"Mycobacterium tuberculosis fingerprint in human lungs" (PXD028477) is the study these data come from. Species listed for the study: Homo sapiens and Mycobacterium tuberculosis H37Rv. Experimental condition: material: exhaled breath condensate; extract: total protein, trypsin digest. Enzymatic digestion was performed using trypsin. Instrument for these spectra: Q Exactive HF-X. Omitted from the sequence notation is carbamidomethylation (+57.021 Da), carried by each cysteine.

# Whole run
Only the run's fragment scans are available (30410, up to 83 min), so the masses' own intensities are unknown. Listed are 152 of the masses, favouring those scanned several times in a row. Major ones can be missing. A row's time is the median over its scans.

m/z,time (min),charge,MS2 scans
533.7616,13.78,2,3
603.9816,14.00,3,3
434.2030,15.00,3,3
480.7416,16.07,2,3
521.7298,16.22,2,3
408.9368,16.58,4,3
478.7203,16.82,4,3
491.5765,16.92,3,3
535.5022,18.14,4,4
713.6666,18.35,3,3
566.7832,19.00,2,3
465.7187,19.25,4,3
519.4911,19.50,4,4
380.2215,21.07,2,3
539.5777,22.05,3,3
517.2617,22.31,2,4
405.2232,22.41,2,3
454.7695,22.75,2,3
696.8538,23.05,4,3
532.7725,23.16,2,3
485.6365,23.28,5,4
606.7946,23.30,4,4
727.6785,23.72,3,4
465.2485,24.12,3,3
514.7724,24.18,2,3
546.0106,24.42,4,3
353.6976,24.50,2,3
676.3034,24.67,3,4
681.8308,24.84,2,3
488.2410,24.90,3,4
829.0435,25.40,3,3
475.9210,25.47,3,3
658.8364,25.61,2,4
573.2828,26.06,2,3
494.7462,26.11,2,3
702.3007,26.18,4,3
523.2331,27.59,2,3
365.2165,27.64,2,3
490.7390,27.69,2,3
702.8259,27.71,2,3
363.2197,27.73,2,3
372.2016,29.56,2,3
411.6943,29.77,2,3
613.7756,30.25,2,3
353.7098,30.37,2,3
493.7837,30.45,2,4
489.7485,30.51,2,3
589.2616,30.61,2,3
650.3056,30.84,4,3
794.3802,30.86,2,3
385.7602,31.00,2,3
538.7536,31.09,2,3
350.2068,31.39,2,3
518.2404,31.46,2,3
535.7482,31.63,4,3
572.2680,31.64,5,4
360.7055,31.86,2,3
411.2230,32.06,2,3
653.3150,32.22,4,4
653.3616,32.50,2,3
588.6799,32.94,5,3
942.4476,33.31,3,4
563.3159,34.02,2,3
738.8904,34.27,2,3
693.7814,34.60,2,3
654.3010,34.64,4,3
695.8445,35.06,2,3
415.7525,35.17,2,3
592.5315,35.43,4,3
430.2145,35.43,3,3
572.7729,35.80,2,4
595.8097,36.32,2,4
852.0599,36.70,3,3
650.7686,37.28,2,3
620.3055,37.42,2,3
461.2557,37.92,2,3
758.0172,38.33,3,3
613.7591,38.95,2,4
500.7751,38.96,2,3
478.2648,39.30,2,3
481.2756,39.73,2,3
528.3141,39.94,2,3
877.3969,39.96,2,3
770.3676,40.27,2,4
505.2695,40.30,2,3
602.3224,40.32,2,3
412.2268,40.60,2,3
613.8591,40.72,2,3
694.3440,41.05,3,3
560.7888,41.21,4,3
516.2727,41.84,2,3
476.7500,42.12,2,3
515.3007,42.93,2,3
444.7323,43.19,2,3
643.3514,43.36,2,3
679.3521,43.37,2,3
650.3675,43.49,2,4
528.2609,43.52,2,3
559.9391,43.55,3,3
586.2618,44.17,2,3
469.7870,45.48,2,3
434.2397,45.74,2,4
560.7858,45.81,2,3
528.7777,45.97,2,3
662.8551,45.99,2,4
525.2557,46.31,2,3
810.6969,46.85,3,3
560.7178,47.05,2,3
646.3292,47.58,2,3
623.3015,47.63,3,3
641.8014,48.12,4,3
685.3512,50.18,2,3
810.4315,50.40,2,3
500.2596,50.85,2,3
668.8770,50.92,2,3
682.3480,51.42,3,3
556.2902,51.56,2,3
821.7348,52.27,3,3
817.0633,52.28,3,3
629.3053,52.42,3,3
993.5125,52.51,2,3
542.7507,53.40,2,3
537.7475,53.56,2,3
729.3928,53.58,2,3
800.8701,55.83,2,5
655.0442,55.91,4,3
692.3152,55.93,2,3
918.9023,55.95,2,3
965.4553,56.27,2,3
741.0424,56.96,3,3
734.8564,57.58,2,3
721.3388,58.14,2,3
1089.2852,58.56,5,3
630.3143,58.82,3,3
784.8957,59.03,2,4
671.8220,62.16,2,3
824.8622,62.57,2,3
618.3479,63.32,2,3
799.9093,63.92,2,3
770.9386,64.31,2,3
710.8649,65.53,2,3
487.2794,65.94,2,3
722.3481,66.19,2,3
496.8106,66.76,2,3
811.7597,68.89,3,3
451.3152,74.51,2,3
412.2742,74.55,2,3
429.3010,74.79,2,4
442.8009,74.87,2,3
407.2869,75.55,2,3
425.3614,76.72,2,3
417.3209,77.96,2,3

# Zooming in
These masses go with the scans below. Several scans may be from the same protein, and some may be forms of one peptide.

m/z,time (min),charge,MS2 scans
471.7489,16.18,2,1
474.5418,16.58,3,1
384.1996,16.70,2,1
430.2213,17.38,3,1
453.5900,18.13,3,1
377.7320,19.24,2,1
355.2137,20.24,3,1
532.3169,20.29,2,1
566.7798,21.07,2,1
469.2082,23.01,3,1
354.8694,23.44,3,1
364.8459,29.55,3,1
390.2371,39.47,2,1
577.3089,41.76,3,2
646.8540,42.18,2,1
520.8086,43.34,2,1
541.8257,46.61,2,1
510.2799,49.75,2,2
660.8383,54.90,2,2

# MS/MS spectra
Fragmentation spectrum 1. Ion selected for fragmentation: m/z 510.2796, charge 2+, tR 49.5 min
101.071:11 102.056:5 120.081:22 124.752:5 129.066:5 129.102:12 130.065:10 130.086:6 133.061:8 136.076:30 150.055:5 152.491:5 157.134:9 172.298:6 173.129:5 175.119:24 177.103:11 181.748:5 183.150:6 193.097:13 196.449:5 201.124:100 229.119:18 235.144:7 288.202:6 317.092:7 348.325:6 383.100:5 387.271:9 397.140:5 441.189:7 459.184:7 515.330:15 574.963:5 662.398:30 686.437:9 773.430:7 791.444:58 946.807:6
Rank 1: DIEFQVIR (0.99)
Annotated peaks:
101.071 11 Q immonium
102.056 5 E immonium
120.081 22 F immonium
124.752 5 unknown
129.066 5 unknown
129.102 12 unknown
130.065 10 unknown
130.086 6 unknown
133.061 8 unknown
136.076 30 unknown
150.055 5 unknown
152.491 5 unknown
157.134 9 unknown
172.298 6 unknown
173.129 5 unknown
175.119 24 y1
177.103 11 unknown
181.748 5 unknown
183.150 6 unknown
193.097 13 unknown
196.449 5 unknown
201.124 100 a2
229.119 18 b2
235.144 7 unknown
288.202 6 y2
317.092 7 unknown
348.325 6 unknown
383.100 5 unknown
387.271 9 y3
397.140 5 unknown
441.189 7 unknown
459.184 7 unknown
515.330 15 y4
574.963 5 unknown
662.398 30 y5
686.437 9 unknown
773.430 7 y6-H2O
791.444 58 y6
946.807 6 unknown

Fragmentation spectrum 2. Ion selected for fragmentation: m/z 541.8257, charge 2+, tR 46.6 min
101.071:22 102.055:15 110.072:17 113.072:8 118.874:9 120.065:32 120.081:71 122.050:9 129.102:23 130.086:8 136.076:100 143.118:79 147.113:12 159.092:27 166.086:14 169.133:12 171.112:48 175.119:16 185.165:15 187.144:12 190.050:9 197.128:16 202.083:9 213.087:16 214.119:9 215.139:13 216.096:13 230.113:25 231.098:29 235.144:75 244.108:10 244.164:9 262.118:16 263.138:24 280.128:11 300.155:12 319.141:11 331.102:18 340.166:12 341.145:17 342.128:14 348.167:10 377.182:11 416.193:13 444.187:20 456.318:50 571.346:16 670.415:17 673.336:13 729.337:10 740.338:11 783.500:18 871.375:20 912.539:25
Rank 1: AVELVDPVLK (0.99)
Annotated peaks:
101.071 22 unknown
102.055 15 E immonium
110.072 17 unknown
113.072 8 unknown
118.874 9 unknown
120.065 32 unknown
120.081 71 unknown
122.050 9 unknown
129.102 23 y1-H2O
130.086 8 y1-NH3
136.076 100 unknown
143.118 79 a2
147.113 12 y1
159.092 27 unknown
166.086 14 unknown
169.133 12 unknown
171.112 48 b2
175.119 16 unknown
185.165 15 unknown
187.144 12 unknown
190.050 9 unknown
197.128 16 unknown
202.083 9 unknown
213.087 16 unknown
214.119 9 unknown
215.139 13 unknown
216.096 13 unknown
230.113 25 unknown
231.098 29 unknown
235.144 75 unknown
244.108 10 unknown
244.164 9 unknown
262.118 16 unknown
263.138 24 unknown
280.128 11 unknown
300.155 12 b3
319.141 11 unknown
331.102 18 unknown
340.166 12 unknown
341.145 17 unknown
342.128 14 unknown
348.167 10 unknown
377.182 11 unknown
416.193 13 unknown
444.187 20 unknown
456.318 50 y4
571.346 16 y5
670.415 17 y6
673.336 13 unknown
729.337 10 unknown
740.338 11 unknown
783.500 18 y7
871.375 20 unknown
912.539 25 y8

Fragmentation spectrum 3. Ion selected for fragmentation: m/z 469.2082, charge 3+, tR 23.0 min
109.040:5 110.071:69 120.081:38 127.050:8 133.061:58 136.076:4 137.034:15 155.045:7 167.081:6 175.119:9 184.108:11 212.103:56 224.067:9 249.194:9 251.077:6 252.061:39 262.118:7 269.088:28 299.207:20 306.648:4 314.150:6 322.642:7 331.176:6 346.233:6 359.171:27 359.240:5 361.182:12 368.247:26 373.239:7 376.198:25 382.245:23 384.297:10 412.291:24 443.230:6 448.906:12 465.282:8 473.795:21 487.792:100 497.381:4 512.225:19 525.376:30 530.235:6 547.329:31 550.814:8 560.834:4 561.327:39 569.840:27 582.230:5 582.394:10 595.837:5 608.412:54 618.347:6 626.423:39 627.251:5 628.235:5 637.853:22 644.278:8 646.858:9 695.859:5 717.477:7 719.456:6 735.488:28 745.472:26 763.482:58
Rank 1: GYHAAGMDEIADR (0.60)
Annotated peaks:
109.040 5 unknown
110.071 69 H immonium
120.081 38 unknown
127.050 8 unknown
133.061 58 unknown
136.076 4 Y immonium
137.034 15 unknown
155.045 7 unknown
167.081 6 unknown
175.119 9 y1
184.108 11 unknown
212.103 56 unknown
224.067 9 unknown
249.194 9 unknown
251.077 6 unknown
252.061 39 unknown
262.118 7 unknown
269.088 28 unknown
299.207 20 unknown
306.648 4 unknown
314.150 6 unknown
322.642 7 unknown
331.176 6 unknown
346.233 6 unknown
359.171 27 unknown
359.240 5 unknown
361.182 12 y3
368.247 26 unknown
373.239 7 unknown
376.198 25 unknown
382.245 23 unknown
384.297 10 unknown
412.291 24 unknown
443.230 6 unknown
448.906 12 unknown
465.282 8 unknown
473.795 21 unknown
487.792 100 unknown
497.381 4 unknown
512.225 19 unknown
525.376 30 unknown
530.235 6 unknown
547.329 31 unknown
550.814 8 unknown
560.834 4 unknown
561.327 39 unknown
569.840 27 unknown
582.230 5 unknown
582.394 10 unknown
595.837 5 unknown
608.412 54 unknown
618.347 6 unknown
626.423 39 unknown
627.251 5 unknown
628.235 5 unknown
637.853 22 unknown
644.278 8 unknown
646.858 9 unknown
695.859 5 unknown
717.477 7 unknown
719.456 6 unknown
735.488 28 unknown
745.472 26 unknown
763.482 58 unknown

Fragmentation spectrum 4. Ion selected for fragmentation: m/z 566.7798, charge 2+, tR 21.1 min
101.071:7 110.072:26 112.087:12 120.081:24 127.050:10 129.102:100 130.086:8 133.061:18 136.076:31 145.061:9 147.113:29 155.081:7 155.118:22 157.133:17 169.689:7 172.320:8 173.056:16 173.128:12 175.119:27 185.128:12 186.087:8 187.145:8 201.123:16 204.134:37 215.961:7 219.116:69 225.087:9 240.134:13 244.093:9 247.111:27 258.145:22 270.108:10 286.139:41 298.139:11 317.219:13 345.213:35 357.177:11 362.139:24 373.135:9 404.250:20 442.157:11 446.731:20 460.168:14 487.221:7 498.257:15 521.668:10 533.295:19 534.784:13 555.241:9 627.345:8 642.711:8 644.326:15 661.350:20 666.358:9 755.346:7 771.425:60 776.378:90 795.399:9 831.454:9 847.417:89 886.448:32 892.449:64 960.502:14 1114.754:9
Rank 1: GDLADQESLGK (0.99)
Annotated peaks:
101.071 7 Q immonium
110.072 26 unknown
112.087 12 unknown
120.081 24 unknown
127.050 10 unknown
129.102 100 y1-H2O
130.086 8 y1-NH3
133.061 18 unknown
136.076 31 unknown
145.061 9 a2
147.113 29 y1
155.081 7 unknown
155.118 22 unknown
157.133 17 unknown
169.689 7 unknown
172.320 8 unknown
173.056 16 b2
173.128 12 unknown
175.119 27 unknown
185.128 12 unknown
186.087 8 unknown
187.145 8 unknown
201.123 16 unknown
204.134 37 y2
215.961 7 unknown
219.116 69 unknown
225.087 9 unknown
240.134 13 unknown
244.093 9 unknown
247.111 27 unknown
258.145 22 a3
270.108 10 unknown
286.139 41 b3
298.139 11 unknown
317.219 13 y3
345.213 35 unknown
357.177 11 b4
362.139 24 unknown
373.135 9 internal DQE
404.250 20 y4
442.157 11 unknown
446.731 20 unknown
460.168 14 internal DQES
487.221 7 unknown
498.257 15 unknown
521.668 10 unknown
533.295 19 y5
534.784 13 unknown
555.241 9 unknown
627.345 8 unknown
642.711 8 unknown
644.326 15 y6-NH3
661.350 20 y6
666.358 9 unknown
755.346 7 unknown
771.425 60 unknown
776.378 90 y7
795.399 9 unknown
831.454 9 unknown
847.417 89 y8
886.448 32 unknown
892.449 64 unknown
960.502 14 y9
1114.754 9 unknown

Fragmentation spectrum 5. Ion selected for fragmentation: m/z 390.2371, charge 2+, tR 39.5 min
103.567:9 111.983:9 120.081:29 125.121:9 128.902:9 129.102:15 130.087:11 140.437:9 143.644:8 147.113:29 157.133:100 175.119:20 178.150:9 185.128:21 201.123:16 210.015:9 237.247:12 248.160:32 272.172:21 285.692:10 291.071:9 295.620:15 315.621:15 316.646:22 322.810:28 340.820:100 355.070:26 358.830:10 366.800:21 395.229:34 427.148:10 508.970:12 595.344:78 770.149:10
Rank 1: ALSLFTK (0.90)
Annotated peaks:
103.567 9 unknown
111.983 9 unknown
120.081 29 F immonium
125.121 9 unknown
128.902 9 unknown
129.102 15 y1-H2O
130.087 11 y1-NH3
140.437 9 unknown
143.644 8 unknown
147.113 29 y1
157.133 100 a2
175.119 20 unknown
178.150 9 unknown
185.128 21 b2
201.123 16 internal LS
210.015 9 unknown
237.247 12 unknown
248.160 32 y2
272.172 21 unknown
285.692 10 unknown
291.071 9 unknown
295.620 15 unknown
315.621 15 unknown
316.646 22 unknown
322.810 28 unknown
340.820 100 unknown
355.070 26 unknown
358.830 10 unknown
366.800 21 unknown
395.229 34 y3
427.148 10 unknown
508.970 12 unknown
595.344 78 y5
770.149 10 unknown

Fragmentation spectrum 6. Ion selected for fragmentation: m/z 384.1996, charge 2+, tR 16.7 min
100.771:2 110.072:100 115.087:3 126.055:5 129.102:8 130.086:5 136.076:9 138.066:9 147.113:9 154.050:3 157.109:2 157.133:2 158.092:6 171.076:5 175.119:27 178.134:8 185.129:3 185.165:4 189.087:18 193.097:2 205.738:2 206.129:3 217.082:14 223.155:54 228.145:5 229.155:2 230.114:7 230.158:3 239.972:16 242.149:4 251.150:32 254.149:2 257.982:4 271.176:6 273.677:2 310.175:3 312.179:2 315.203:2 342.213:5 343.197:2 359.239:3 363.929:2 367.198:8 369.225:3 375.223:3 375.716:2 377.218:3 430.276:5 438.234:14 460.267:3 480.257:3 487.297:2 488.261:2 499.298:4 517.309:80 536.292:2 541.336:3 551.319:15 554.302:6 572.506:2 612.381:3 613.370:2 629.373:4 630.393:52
Rank 1: SEIAGYK (0.99)
Annotated peaks:
100.771 2 unknown
110.072 100 unknown
115.087 3 unknown
126.055 5 unknown
129.102 8 y1-H2O
130.086 5 y1-NH3
136.076 9 Y immonium
138.066 9 unknown
147.113 9 y1
154.050 3 unknown
157.109 2 unknown
157.133 2 unknown
158.092 6 unknown
171.076 5 unknown
175.119 27 unknown
178.134 8 unknown
185.129 3 unknown
185.165 4 unknown
189.087 18 a2
193.097 2 unknown
205.738 2 unknown
206.129 3 unknown
217.082 14 b2
223.155 54 unknown
228.145 5 unknown
229.155 2 unknown
230.114 7 unknown
230.158 3 unknown
239.972 16 unknown
242.149 4 unknown
251.150 32 unknown
254.149 2 unknown
257.982 4 unknown
271.176 6 unknown
273.677 2 unknown
310.175 3 y2
312.179 2 unknown
315.203 2 unknown
342.213 5 unknown
343.197 2 unknown
359.239 3 unknown
363.929 2 unknown
367.198 8 y3
369.225 3 unknown
375.223 3 unknown
375.716 2 unknown
377.218 3 unknown
430.276 5 unknown
438.234 14 y4
460.267 3 unknown
480.257 3 unknown
487.297 2 unknown
488.261 2 unknown
499.298 4 unknown
517.309 80 unknown
536.292 2 unknown
541.336 3 unknown
551.319 15 y5
554.302 6 unknown
572.506 2 unknown
612.381 3 unknown
613.370 2 unknown
629.373 4 unknown
630.393 52 unknown

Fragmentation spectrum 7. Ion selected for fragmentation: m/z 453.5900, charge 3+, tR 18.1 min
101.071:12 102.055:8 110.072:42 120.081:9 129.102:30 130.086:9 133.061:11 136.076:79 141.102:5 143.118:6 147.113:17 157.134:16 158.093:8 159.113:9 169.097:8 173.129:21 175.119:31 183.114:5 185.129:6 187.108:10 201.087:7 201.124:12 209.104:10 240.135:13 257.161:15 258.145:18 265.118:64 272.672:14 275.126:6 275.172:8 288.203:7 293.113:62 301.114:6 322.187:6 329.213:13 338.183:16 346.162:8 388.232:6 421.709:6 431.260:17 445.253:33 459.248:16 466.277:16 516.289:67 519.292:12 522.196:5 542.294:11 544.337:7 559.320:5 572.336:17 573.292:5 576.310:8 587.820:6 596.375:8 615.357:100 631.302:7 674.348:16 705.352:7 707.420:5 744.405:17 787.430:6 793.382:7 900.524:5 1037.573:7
Rank 1: LAHHLIDQGVQK (0.99)
Annotated peaks:
101.071 12 Q immonium
102.055 8 unknown
110.072 42 H immonium
120.081 9 unknown
129.102 30 y1-H2O
130.086 9 y1-NH3
133.061 11 unknown
136.076 79 unknown
141.102 5 unknown
143.118 6 unknown
147.113 17 y1
157.134 16 a2
158.093 8 unknown
159.113 9 unknown
169.097 8 unknown
173.129 21 unknown
175.119 31 unknown
183.114 5 unknown
185.129 6 b2
187.108 10 unknown
201.087 7 unknown
201.124 12 unknown
209.104 10 unknown
240.135 13 unknown
257.161 15 y2-H2O
258.145 18 y2-NH3
265.118 64 unknown
272.672 14 unknown
275.126 6 unknown
275.172 8 y2
288.203 7 unknown
293.113 62 unknown
301.114 6 internal DQG
322.187 6 b3
329.213 13 unknown
338.183 16 unknown
346.162 8 internal AHH
388.232 6 unknown
421.709 6 unknown
431.260 17 y4
445.253 33 unknown
459.248 16 b4
466.277 16 unknown
516.289 67 unknown
519.292 12 y9²⁺
522.196 5 unknown
542.294 11 y5-NH3
544.337 7 a5
559.320 5 y5
572.336 17 b5
573.292 5 unknown
576.310 8 unknown
587.820 6 y10²⁺
596.375 8 unknown
615.357 100 unknown
631.302 7 unknown
674.348 16 y6
705.352 7 unknown
707.420 5 unknown
744.405 17 unknown
787.430 6 y7
793.382 7 unknown
900.524 5 y8
1037.573 7 y9
Probable co-eluting peptide: YEVAGGGVR, 2+, precursor 454.24. Ions: 175.119 -> y1 | 293.113 -> b2 | 388.232 -> y4 | 445.253 -> y5 | 516.289 -> y6 | 615.357 -> y7 | 744.405 -> y8

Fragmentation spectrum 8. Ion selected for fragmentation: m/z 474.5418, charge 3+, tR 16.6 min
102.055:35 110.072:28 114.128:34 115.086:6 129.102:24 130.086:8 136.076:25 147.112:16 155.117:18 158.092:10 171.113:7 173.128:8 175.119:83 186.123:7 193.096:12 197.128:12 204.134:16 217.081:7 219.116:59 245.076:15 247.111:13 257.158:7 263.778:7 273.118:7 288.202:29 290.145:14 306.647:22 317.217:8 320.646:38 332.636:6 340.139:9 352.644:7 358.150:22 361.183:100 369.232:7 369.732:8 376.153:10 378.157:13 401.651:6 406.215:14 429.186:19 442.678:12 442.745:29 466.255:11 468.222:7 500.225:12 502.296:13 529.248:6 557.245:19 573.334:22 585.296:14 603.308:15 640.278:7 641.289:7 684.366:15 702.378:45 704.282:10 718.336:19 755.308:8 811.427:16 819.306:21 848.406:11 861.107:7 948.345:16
Rank 1: GYHAAGM(ox)DEIADR (0.99)
Annotated peaks:
102.055 35 E immonium
110.072 28 H immonium
114.128 34 unknown
115.086 6 unknown
129.102 24 unknown
130.086 8 unknown
136.076 25 Y immonium
147.112 16 unknown
155.117 18 unknown
158.092 10 y1-NH3
171.113 7 unknown
173.128 8 unknown
175.119 83 y1
186.123 7 unknown
193.096 12 a2
197.128 12 unknown
204.134 16 unknown
217.081 7 internal DE-CO
219.116 59 unknown
245.076 15 internal DE
247.111 13 unknown
257.158 7 unknown
263.778 7 unknown
273.118 7 y2-NH3
288.202 29 unknown
290.145 14 y2
306.647 22 unknown
317.217 8 unknown
320.646 38 unknown
332.636 6 unknown
340.139 9 b3-H2O
352.644 7 b7²⁺
358.150 22 b3
361.183 100 y3
369.232 7 unknown
369.732 8 unknown
376.153 10 unknown
378.157 13 unknown
401.651 6 unknown
406.215 14 unknown
429.186 19 b4
442.678 12 unknown
442.745 29 unknown
466.255 11 unknown
468.222 7 unknown
500.225 12 b5
502.296 13 unknown
529.248 6 a6
557.245 19 b6
573.334 22 unknown
585.296 14 y5-H2O
603.308 15 y5
640.278 7 b7-CH4SO
641.289 7 unknown
684.366 15 unknown
702.378 45 unknown
704.282 10 b7
718.336 19 y6
755.308 8 b8-CH4SO
811.427 16 unknown
819.306 21 b8
848.406 11 unknown
861.107 7 unknown
948.345 16 b9

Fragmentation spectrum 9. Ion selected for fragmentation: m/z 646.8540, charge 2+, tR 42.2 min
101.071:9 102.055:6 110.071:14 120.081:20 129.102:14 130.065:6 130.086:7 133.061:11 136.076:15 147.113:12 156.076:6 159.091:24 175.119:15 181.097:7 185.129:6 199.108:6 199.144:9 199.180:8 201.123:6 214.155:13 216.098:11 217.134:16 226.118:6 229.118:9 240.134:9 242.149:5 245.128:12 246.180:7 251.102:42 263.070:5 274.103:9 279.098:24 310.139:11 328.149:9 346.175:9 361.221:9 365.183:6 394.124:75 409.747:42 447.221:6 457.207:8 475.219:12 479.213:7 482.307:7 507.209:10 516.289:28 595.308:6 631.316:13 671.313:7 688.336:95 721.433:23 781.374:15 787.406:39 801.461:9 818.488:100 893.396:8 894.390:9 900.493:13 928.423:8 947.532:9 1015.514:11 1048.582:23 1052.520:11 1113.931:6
Rank 1: FPTEPPAAPLPR (0.99)
Annotated peaks:
101.071 9 unknown
102.055 6 E immonium
110.071 14 unknown
120.081 20 F immonium
129.102 14 unknown
130.065 6 unknown
130.086 7 unknown
133.061 11 unknown
136.076 15 unknown
147.113 12 unknown
156.076 6 unknown
159.091 24 unknown
175.119 15 y1
181.097 7 unknown
185.129 6 unknown
199.108 6 unknown
199.144 9 unknown
199.180 8 unknown
201.123 6 unknown
214.155 13 unknown
216.098 11 unknown
217.134 16 a2
226.118 6 unknown
229.118 9 unknown
240.134 9 internal PAA
242.149 5 unknown
245.128 12 b2
246.180 7 unknown
251.102 42 unknown
263.070 5 unknown
274.103 9 unknown
279.098 24 unknown
310.139 11 internal PTE-H2O
328.149 9 internal PTE
346.175 9 b3
361.221 9 y7²⁺
365.183 6 unknown
394.124 75 unknown
409.747 42 y8²⁺
447.221 6 a4
457.207 8 b4-H2O
475.219 12 b4
479.213 7 unknown
482.307 7 y4
507.209 10 unknown
516.289 28 unknown
595.308 6 unknown
631.316 13 unknown
671.313 7 unknown
688.336 95 unknown
721.433 23 y7
781.374 15 unknown
787.406 39 unknown
801.461 9 y8-NH3
818.488 100 y8
893.396 8 unknown
894.390 9 unknown
900.493 13 unknown
928.423 8 unknown
947.532 9 y9
1015.514 11 unknown
1048.582 23 y10
1052.520 11 unknown
1113.931 6 unknown

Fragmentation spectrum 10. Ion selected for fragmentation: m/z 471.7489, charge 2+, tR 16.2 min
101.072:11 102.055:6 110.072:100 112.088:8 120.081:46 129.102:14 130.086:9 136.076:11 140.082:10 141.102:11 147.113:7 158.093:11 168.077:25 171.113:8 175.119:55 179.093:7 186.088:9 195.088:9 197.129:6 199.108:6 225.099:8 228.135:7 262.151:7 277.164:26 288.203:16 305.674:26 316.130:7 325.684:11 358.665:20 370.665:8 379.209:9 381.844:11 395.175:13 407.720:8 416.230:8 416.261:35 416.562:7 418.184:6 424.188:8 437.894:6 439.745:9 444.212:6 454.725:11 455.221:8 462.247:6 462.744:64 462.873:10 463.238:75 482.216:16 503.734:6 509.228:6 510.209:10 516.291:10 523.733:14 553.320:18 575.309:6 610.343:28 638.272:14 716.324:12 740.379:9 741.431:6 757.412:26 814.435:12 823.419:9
Rank 1: QGFGHQIR (0.99)
Annotated peaks:
101.072 11 a1
102.055 6 unknown
110.072 100 H immonium
112.088 8 R-NH3 immonium
120.081 46 F immonium
129.102 14 unknown
130.086 9 unknown
136.076 11 unknown
140.082 10 unknown
141.102 11 unknown
147.113 7 unknown
158.093 11 a2
168.077 25 b2-H2O
171.113 8 unknown
175.119 55 y1
179.093 7 unknown
186.088 9 b2
195.088 9 internal GH
197.129 6 unknown
199.108 6 unknown
225.099 8 unknown
228.135 7 unknown
262.151 7 unknown
277.164 26 y4²⁺
288.203 16 y2
305.674 26 y5²⁺
316.130 7 b3-NH3
325.684 11 unknown
358.665 20 unknown
370.665 8 unknown
379.209 9 y6²⁺
381.844 11 unknown
395.175 13 unknown
407.720 8 y7²⁺
416.230 8 unknown
416.261 35 y3
416.562 7 unknown
418.184 6 unknown
424.188 8 unknown
437.894 6 unknown
439.745 9 unknown
444.212 6 unknown
454.725 11 unknown
455.221 8 unknown
462.247 6 unknown
462.744 64 prec-H2O²⁺
462.873 10 unknown
463.238 75 prec-NH3²⁺
482.216 16 unknown
503.734 6 unknown
509.228 6 b5-H2O
510.209 10 b5-NH3
516.291 10 unknown
523.733 14 unknown
553.320 18 y4
575.309 6 unknown
610.343 28 y5
638.272 14 b6-NH3
716.324 12 unknown
740.379 9 y6-NH3
741.431 6 unknown
757.412 26 y6
814.435 12 y7
823.419 9 unknown

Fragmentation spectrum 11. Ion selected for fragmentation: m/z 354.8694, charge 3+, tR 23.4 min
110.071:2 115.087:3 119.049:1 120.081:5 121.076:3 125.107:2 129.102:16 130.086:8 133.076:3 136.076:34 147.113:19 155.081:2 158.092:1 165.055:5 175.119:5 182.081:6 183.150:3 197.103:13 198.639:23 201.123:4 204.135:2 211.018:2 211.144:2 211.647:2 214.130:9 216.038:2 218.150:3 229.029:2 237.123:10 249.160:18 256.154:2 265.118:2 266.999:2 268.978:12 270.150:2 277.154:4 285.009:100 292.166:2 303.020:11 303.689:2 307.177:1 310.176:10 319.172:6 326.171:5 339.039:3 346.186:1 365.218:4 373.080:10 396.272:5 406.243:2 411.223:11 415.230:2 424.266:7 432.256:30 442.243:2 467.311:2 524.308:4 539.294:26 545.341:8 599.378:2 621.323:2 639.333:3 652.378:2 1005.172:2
Rank 1: GRPLDLTYK (0.99)
Annotated peaks:
110.071 2 unknown
115.087 3 unknown
119.049 1 unknown
120.081 5 unknown
121.076 3 unknown
125.107 2 unknown
129.102 16 y1-H2O
130.086 8 y1-NH3
133.076 3 unknown
136.076 34 Y immonium
147.113 19 y1
155.081 2 unknown
158.092 1 unknown
165.055 5 unknown
175.119 5 unknown
182.081 6 unknown
183.150 3 unknown
197.103 13 b2-NH3
198.639 23 unknown
201.123 4 unknown
204.135 2 unknown
211.018 2 unknown
211.144 2 unknown
211.647 2 unknown
214.130 9 b2
216.038 2 unknown
218.150 3 unknown
229.029 2 unknown
237.123 10 unknown
249.160 18 unknown
256.154 2 unknown
265.118 2 unknown
266.999 2 unknown
268.978 12 unknown
270.150 2 b5²⁺
277.154 4 unknown
285.009 100 unknown
292.166 2 y2-H2O
303.020 11 unknown
303.689 2 unknown
307.177 1 unknown
310.176 10 y2
319.172 6 unknown
326.171 5 internal PLD
339.039 3 unknown
346.186 1 unknown
365.218 4 unknown
373.080 10 unknown
396.272 5 a4
406.243 2 unknown
411.223 11 y3
415.230 2 unknown
424.266 7 b4
432.256 30 unknown
442.243 2 unknown
467.311 2 unknown
524.308 4 y4
539.294 26 b5
545.341 8 unknown
599.378 2 unknown
621.323 2 y5-H2O
639.333 3 y5
652.378 2 b6
1005.172 2 unknown

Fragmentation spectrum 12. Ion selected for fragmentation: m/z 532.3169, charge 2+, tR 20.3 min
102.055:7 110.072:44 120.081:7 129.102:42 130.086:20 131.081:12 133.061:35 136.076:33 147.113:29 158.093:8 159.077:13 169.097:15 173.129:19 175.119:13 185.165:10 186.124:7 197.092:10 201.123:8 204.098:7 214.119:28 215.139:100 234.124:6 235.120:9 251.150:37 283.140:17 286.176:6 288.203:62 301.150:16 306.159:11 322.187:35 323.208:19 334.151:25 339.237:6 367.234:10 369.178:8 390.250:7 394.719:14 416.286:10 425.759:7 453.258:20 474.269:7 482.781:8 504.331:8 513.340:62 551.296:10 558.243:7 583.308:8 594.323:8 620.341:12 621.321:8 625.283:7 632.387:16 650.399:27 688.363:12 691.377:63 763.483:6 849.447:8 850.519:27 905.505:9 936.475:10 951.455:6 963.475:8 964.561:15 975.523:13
Rank 1: VNSIHPGLVK (0.99)
Annotated peaks:
102.055 7 unknown
110.072 44 H immonium
120.081 7 unknown
129.102 42 y1-H2O
130.086 20 y1-NH3
131.081 12 unknown
133.061 35 unknown
136.076 33 unknown
147.113 29 y1
158.093 8 unknown
159.077 13 unknown
169.097 15 unknown
173.129 19 unknown
175.119 13 unknown
185.165 10 unknown
186.124 7 a2
197.092 10 b2-NH3
201.123 8 unknown
204.098 7 unknown
214.119 28 b2
215.139 100 unknown
234.124 6 unknown
235.120 9 unknown
251.150 37 unknown
283.140 17 b3-H2O
286.176 6 unknown
288.203 62 unknown
301.150 16 b3
306.159 11 unknown
322.187 35 unknown
323.208 19 unknown
334.151 25 unknown
339.237 6 unknown
367.234 10 internal PGLV
369.178 8 unknown
390.250 7 unknown
394.719 14 unknown
416.286 10 y4
425.759 7 y8²⁺
453.258 20 unknown
474.269 7 y9-NH3²⁺
482.781 8 y9²⁺
504.331 8 unknown
513.340 62 y5
551.296 10 b5
558.243 7 unknown
583.308 8 unknown
594.323 8 unknown
620.341 12 unknown
621.321 8 unknown
625.283 7 unknown
632.387 16 unknown
650.399 27 y6
688.363 12 unknown
691.377 63 unknown
763.483 6 y7
849.447 8 unknown
850.519 27 y8
905.505 9 unknown
936.475 10 unknown
951.455 6 unknown
963.475 8 unknown
964.561 15 y9
975.523 13 unknown

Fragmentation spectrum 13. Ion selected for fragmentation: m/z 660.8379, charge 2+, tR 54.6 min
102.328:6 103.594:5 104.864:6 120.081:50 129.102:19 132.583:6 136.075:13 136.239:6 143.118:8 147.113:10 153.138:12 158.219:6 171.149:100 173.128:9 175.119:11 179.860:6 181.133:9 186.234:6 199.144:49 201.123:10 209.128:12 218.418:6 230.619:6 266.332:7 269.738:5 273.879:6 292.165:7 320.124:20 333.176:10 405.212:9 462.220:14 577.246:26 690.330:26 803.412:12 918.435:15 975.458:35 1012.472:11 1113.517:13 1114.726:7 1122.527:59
Rank 1: VVFGDILDEEGK (0.99)
Annotated peaks:
102.328 6 unknown
103.594 5 unknown
104.864 6 unknown
120.081 50 F immonium
129.102 19 y1-H2O
132.583 6 unknown
136.075 13 unknown
136.239 6 unknown
143.118 8 unknown
147.113 10 y1
153.138 12 unknown
158.219 6 unknown
171.149 100 a2
173.128 9 unknown
175.119 11 unknown
179.860 6 unknown
181.133 9 b2-H2O
186.234 6 unknown
199.144 49 b2
201.123 10 unknown
209.128 12 unknown
218.418 6 unknown
230.619 6 unknown
266.332 7 unknown
269.738 5 unknown
273.879 6 unknown
292.165 7 unknown
320.124 20 internal FGD
333.176 10 y3
405.212 9 unknown
462.220 14 y4
577.246 26 y5
690.330 26 y6
803.412 12 y7
918.435 15 y8
975.458 35 y9
1012.472 11 unknown
1113.517 13 unknown
1114.726 7 unknown
1122.527 59 y10

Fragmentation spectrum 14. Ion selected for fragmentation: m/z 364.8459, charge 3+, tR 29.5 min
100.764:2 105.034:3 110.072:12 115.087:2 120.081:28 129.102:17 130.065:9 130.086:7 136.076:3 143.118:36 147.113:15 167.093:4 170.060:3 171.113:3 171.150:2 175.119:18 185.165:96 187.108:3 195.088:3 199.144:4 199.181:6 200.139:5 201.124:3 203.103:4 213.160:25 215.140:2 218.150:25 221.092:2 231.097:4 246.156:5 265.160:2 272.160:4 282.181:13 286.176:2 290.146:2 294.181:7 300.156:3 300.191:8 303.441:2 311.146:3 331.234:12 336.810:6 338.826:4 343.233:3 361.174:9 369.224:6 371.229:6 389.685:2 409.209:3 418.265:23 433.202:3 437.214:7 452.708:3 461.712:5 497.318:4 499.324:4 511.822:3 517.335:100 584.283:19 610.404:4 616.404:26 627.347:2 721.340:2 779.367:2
Rank 1: GLGSGHFFDR (0.99)
Annotated peaks:
100.764 2 unknown
105.034 3 unknown
110.072 12 H immonium
115.087 2 unknown
120.081 28 F immonium
129.102 17 unknown
130.065 9 unknown
130.086 7 unknown
136.076 3 unknown
143.118 36 a2
147.113 15 unknown
167.093 4 unknown
170.060 3 unknown
171.113 3 b2
171.150 2 unknown
175.119 18 y1
185.165 96 unknown
187.108 3 unknown
195.088 3 unknown
199.144 4 unknown
199.181 6 unknown
200.139 5 a3
201.124 3 unknown
203.103 4 unknown
213.160 25 unknown
215.140 2 unknown
218.150 25 unknown
221.092 2 unknown
231.097 4 unknown
246.156 5 unknown
265.160 2 unknown
272.160 4 unknown
282.181 13 unknown
286.176 2 unknown
290.146 2 y2
294.181 7 unknown
300.156 3 unknown
300.191 8 unknown
303.441 2 unknown
311.146 3 unknown
331.234 12 unknown
336.810 6 unknown
338.826 4 unknown
343.233 3 unknown
361.174 9 y5²⁺
369.224 6 unknown
371.229 6 unknown
389.685 2 y6²⁺
409.209 3 unknown
418.265 23 unknown
433.202 3 y7²⁺
437.214 7 y3
452.708 3 y8-H2O²⁺
461.712 5 y8²⁺
497.318 4 unknown
499.324 4 unknown
511.822 3 unknown
517.335 100 unknown
584.283 19 y4
610.404 4 unknown
616.404 26 unknown
627.347 2 unknown
721.340 2 y5
779.367 2 unknown

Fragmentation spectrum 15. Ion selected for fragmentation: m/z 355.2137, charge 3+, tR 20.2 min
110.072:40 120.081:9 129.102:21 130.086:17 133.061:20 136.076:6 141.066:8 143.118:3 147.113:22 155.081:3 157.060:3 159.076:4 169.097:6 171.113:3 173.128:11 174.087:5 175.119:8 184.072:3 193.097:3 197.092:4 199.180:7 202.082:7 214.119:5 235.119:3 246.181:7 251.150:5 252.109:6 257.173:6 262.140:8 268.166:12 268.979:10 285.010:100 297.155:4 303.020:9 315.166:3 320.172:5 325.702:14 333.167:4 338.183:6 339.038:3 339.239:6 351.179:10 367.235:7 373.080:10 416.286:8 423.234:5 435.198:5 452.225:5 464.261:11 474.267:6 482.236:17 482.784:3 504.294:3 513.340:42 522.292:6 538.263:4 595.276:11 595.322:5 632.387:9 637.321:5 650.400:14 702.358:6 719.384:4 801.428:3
The same neutral mass as scan 12, at another charge and at about the same time. Shared peaks include that scan's b2, y1, y4, y5, y6 and y9²⁺.
Rank 1: VNSIHPGLVK (0.99)
Annotated peaks:
110.072 40 H immonium
120.081 9 unknown
129.102 21 y1-H2O
130.086 17 y1-NH3
133.061 20 unknown
136.076 6 unknown
141.066 8 unknown
143.118 3 unknown
147.113 22 y1
155.081 3 unknown
157.060 3 unknown
159.076 4 unknown
169.097 6 unknown
171.113 3 unknown
173.128 11 unknown
174.087 5 unknown
175.119 8 unknown
184.072 3 unknown
193.097 3 unknown
197.092 4 b2-NH3
199.180 7 unknown
202.082 7 unknown
214.119 5 b2
235.119 3 unknown
246.181 7 y2
251.150 5 unknown
252.109 6 unknown
257.173 6 y5²⁺
262.140 8 unknown
268.166 12 internal PGL
268.979 10 unknown
285.010 100 unknown
297.155 4 internal NSI-H2O
303.020 9 unknown
315.166 3 internal NSI
320.172 5 internal SIH-H2O
325.702 14 y6²⁺
333.167 4 unknown
338.183 6 internal SIH
339.038 3 unknown
339.239 6 unknown
351.179 10 unknown
367.235 7 internal PGLV
373.080 10 unknown
416.286 8 y4
423.234 5 unknown
435.198 5 unknown
452.225 5 internal NSIH
464.261 11 unknown
474.267 6 y9-NH3²⁺
482.236 17 unknown
482.784 3 y9²⁺
504.294 3 unknown
513.340 42 y5
522.292 6 unknown
538.263 4 unknown
595.276 11 unknown
595.322 5 unknown
632.387 9 unknown
637.321 5 unknown
650.400 14 y6
702.358 6 unknown
719.384 4 unknown
801.428 3 b8-NH3

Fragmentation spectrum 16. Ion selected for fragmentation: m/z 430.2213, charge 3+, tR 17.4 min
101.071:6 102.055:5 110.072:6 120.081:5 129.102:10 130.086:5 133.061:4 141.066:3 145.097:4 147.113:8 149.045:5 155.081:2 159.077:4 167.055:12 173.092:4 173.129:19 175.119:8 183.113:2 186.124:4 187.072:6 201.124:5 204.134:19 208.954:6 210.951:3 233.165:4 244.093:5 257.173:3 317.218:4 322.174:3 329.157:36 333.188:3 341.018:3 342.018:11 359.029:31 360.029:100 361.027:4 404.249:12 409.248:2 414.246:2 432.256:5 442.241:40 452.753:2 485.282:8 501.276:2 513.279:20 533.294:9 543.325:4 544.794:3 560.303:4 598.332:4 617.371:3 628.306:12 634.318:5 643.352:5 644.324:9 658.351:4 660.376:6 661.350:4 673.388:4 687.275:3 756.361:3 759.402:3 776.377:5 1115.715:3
Relative to scan 4, this peptide measures about 156.10 Da heavier. The peaks in common include scan 4's y1, y2, y3, y4, y5, y6 and y7. Moved by the same mass: scan 4's b2 to 329.157 (b3 here), b3 to 442.241 (b4 here), b4 to 513.279 (b5 here).
Rank 1: RGDLADQESLGK (0.99)
Annotated peaks:
101.071 6 Q immonium
102.055 5 E immonium
110.072 6 unknown
120.081 5 unknown
129.102 10 y1-H2O
130.086 5 y1-NH3
133.061 4 unknown
141.066 3 unknown
145.097 4 unknown
147.113 8 y1
149.045 5 unknown
155.081 2 unknown
159.077 4 unknown
167.055 12 unknown
173.092 4 unknown
173.129 19 unknown
175.119 8 unknown
183.113 2 unknown
186.124 4 y2-H2O
187.072 6 unknown
201.124 5 unknown
204.134 19 y2
208.954 6 unknown
210.951 3 unknown
233.165 4 unknown
244.093 5 unknown
257.173 3 unknown
317.218 4 y3
322.174 3 y6-H2O²⁺
329.157 36 b3
333.188 3 unknown
341.018 3 unknown
342.018 11 unknown
359.029 31 unknown
360.029 100 unknown
361.027 4 unknown
404.249 12 y4
409.248 2 unknown
414.246 2 a4
432.256 5 unknown
442.241 40 b4
452.753 2 unknown
485.282 8 a5
501.276 2 unknown
513.279 20 b5
533.294 9 y5
543.325 4 unknown
544.794 3 unknown
560.303 4 unknown
598.332 4 unknown
617.371 3 unknown
628.306 12 b6
634.318 5 unknown
643.352 5 unknown
644.324 9 y6-NH3
658.351 4 unknown
660.376 6 unknown
661.350 4 y6
673.388 4 unknown
687.275 3 unknown
756.361 3 b7
759.402 3 unknown
776.377 5 y7
1115.715 3 unknown

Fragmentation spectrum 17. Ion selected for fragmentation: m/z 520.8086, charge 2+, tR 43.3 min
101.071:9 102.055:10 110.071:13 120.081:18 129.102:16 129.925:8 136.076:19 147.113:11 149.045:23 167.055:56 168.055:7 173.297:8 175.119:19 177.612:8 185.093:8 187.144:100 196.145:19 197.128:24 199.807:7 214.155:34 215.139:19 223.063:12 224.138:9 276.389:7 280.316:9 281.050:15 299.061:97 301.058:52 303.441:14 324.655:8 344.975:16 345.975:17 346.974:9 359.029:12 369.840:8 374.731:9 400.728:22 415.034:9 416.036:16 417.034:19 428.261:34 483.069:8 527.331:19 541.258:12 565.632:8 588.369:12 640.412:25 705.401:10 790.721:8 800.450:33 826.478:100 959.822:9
Rank 1: TLGELVGVPR (0.99)
Annotated peaks:
101.071 9 unknown
102.055 10 E immonium
110.071 13 unknown
120.081 18 unknown
129.102 16 unknown
129.925 8 unknown
136.076 19 unknown
147.113 11 unknown
149.045 23 unknown
167.055 56 unknown
168.055 7 unknown
173.297 8 unknown
175.119 19 y1
177.612 8 unknown
185.093 8 unknown
187.144 100 a2
196.145 19 unknown
197.128 24 b2-H2O
199.807 7 unknown
214.155 34 unknown
215.139 19 b2
223.063 12 unknown
224.138 9 unknown
276.389 7 unknown
280.316 9 unknown
281.050 15 unknown
299.061 97 unknown
301.058 52 unknown
303.441 14 unknown
324.655 8 unknown
344.975 16 unknown
345.975 17 unknown
346.974 9 unknown
359.029 12 unknown
369.840 8 unknown
374.731 9 unknown
400.728 22 unknown
415.034 9 unknown
416.036 16 unknown
417.034 19 unknown
428.261 34 y4
483.069 8 unknown
527.331 19 y5
541.258 12 unknown
565.632 8 unknown
588.369 12 unknown
640.412 25 y6
705.401 10 unknown
790.721 8 unknown
800.450 33 unknown
826.478 100 y8
959.822 9 unknown

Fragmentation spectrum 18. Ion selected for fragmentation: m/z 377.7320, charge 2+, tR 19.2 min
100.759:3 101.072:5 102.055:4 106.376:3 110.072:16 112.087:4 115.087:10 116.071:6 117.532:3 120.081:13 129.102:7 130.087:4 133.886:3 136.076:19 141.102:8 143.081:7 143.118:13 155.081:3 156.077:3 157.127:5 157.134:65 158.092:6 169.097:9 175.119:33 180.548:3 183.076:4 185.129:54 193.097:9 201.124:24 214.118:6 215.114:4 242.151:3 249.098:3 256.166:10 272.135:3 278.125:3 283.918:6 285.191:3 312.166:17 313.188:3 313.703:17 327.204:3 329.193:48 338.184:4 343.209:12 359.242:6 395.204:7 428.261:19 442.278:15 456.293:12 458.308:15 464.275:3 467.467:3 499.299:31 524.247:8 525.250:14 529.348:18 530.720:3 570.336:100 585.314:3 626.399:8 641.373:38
Rank 1: LAAAVPGR (0.99)
Annotated peaks:
100.759 3 unknown
101.072 5 unknown
102.055 4 unknown
106.376 3 unknown
110.072 16 unknown
112.087 4 R-NH3 immonium
115.087 10 internal AA-CO
116.071 6 unknown
117.532 3 unknown
120.081 13 unknown
129.102 7 unknown
130.087 4 unknown
133.886 3 unknown
136.076 19 unknown
141.102 8 unknown
143.081 7 internal AA
143.118 13 unknown
155.081 3 internal PG
156.077 3 unknown
157.127 5 unknown
157.134 65 a2
158.092 6 y1-NH3
169.097 9 unknown
175.119 33 y1
180.548 3 unknown
183.076 4 unknown
185.129 54 b2
193.097 9 unknown
201.124 24 unknown
214.118 6 internal AAA
215.114 4 y2-NH3
242.151 3 internal AAV
249.098 3 unknown
256.166 10 b3
272.135 3 unknown
278.125 3 unknown
283.918 6 unknown
285.191 3 unknown
312.166 17 y3-NH3
313.188 3 internal AAAV
313.703 17 unknown
327.204 3 b4
329.193 48 y3
338.184 4 unknown
343.209 12 unknown
359.242 6 unknown
395.204 7 unknown
428.261 19 y4
442.278 15 unknown
456.293 12 unknown
458.308 15 unknown
464.275 3 unknown
467.467 3 unknown
499.299 31 y5
524.247 8 unknown
525.250 14 unknown
529.348 18 unknown
530.720 3 unknown
570.336 100 y6
585.314 3 unknown
626.399 8 unknown
641.373 38 y7

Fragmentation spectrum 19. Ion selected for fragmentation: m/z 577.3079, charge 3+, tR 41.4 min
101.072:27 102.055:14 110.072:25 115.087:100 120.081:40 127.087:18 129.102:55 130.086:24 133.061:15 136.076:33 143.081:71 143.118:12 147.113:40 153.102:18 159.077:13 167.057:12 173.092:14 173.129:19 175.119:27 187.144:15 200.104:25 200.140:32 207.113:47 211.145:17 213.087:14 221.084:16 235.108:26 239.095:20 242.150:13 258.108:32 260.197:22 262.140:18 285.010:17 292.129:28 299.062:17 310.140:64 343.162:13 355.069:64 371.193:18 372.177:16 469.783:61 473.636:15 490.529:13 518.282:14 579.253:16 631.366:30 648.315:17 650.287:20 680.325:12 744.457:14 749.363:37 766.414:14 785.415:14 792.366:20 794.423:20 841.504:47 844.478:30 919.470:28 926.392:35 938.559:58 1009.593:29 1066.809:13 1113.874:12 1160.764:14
Rank 1: AAGPADHTAPPIIEELK (0.99)
Annotated peaks:
101.072 27 unknown
102.055 14 E immonium
110.072 25 H immonium
115.087 100 a2
120.081 40 unknown
127.087 18 unknown
129.102 55 y1-H2O
130.086 24 y1-NH3
133.061 15 unknown
136.076 33 unknown
143.081 71 b2
143.118 12 unknown
147.113 40 y1
153.102 18 unknown
159.077 13 unknown
167.057 12 unknown
173.092 14 unknown
173.129 19 unknown
175.119 27 unknown
187.144 15 unknown
200.104 25 b3
200.140 32 unknown
207.113 47 unknown
211.145 17 unknown
213.087 14 unknown
221.084 16 unknown
235.108 26 unknown
239.095 20 unknown
242.150 13 unknown
258.108 32 unknown
260.197 22 y2
262.140 18 unknown
285.010 17 unknown
292.129 28 unknown
299.062 17 unknown
310.140 64 unknown
343.162 13 unknown
355.069 64 unknown
371.193 18 unknown
372.177 16 internal IEE
469.783 61 y8²⁺
473.636 15 unknown
490.529 13 unknown
518.282 14 y4
579.253 16 unknown
631.366 30 y5
648.315 17 unknown
650.287 20 unknown
680.325 12 unknown
744.457 14 y6
749.363 37 unknown
766.414 14 unknown
785.415 14 y15-H2O²⁺
792.366 20 b9
794.423 20 y15²⁺
841.504 47 y7
844.478 30 unknown
919.470 28 unknown
926.392 35 unknown
938.559 58 y8
1009.593 29 y9
1066.809 13 unknown
1113.874 12 unknown
1160.764 14 unknown

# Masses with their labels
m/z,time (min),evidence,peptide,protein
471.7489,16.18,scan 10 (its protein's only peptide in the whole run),QGFGHQIR,mraY (rests on one peptide)
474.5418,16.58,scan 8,GYHAAGM(ox)DEIADR,fasR
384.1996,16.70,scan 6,SEIAGYK,fadD19
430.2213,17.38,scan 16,RGDLADQESLGK,Transcriptional regulatory protein (O53830)
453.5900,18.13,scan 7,LAHHLIDQGVQK,fadD19
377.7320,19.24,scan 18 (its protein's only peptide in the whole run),LAAAVPGR,lipL (rests on one peptide)
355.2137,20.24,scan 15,VNSIHPGLVK,fabG3
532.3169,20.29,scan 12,VNSIHPGLVK,fabG3
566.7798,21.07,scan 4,GDLADQESLGK,Transcriptional regulatory protein (O53830)
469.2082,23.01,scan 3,GYHAAGMDEIADR (uncertain),"fasR, if the peptide is right"
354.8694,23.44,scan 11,GRPLDLTYK,Transcriptional regulatory protein (O53830)
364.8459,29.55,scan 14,GLGSGHFFDR,tesB1
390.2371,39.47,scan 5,ALSLFTK,kdc
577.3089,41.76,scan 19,AAGPADHTAPPIIEELK,fadE2
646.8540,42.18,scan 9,FPTEPPAAPLPR,kdc
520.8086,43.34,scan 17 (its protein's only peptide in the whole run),TLGELVGVPR,Possible conserved transmembrane protein (O33358) (rests on one peptide)
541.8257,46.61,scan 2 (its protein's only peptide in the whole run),AVELVDPVLK,oxyS (rests on one peptide)
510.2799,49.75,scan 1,DIEFQVIR,tesB1
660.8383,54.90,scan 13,VVFGDILDEEGK,fabG3

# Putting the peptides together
- Scans 1 and 14: 2 peptides of Probable acyl-CoA thioesterase II TesB1 (tesB1, O06135). These scans cover residues 79-86 and 263-272 of its 300 residues.
- Scans 4, 11 and 16: 3 peptides of Transcriptional regulatory protein (Rv0818, O53830). These scans cover residues 115-126 and 145-153 of its 255 residues.
- Scans 5 and 9: 2 peptides of Alpha-keto-acid decarboxylase (kdc, P9WG37). These scans cover residues 183-194 and 203-209 of its 560 residues.
- Scans 6 and 7: 2 peptides of Medium/long-chain-fatty-acid--CoA/3-oxocholest-4-en-26-oate--CoA ligase (fadD19, P9WQ51). These scans cover residues 43-54 and 497-503 of its 548 residues.
- Scans 12, 13 and 15: 2 peptides of 3-alpha-(or 20-beta)-hydroxysteroid dehydrogenase (fabG3, P9WGT1). These scans cover residues 34-45 and 178-187 of its 260 residues.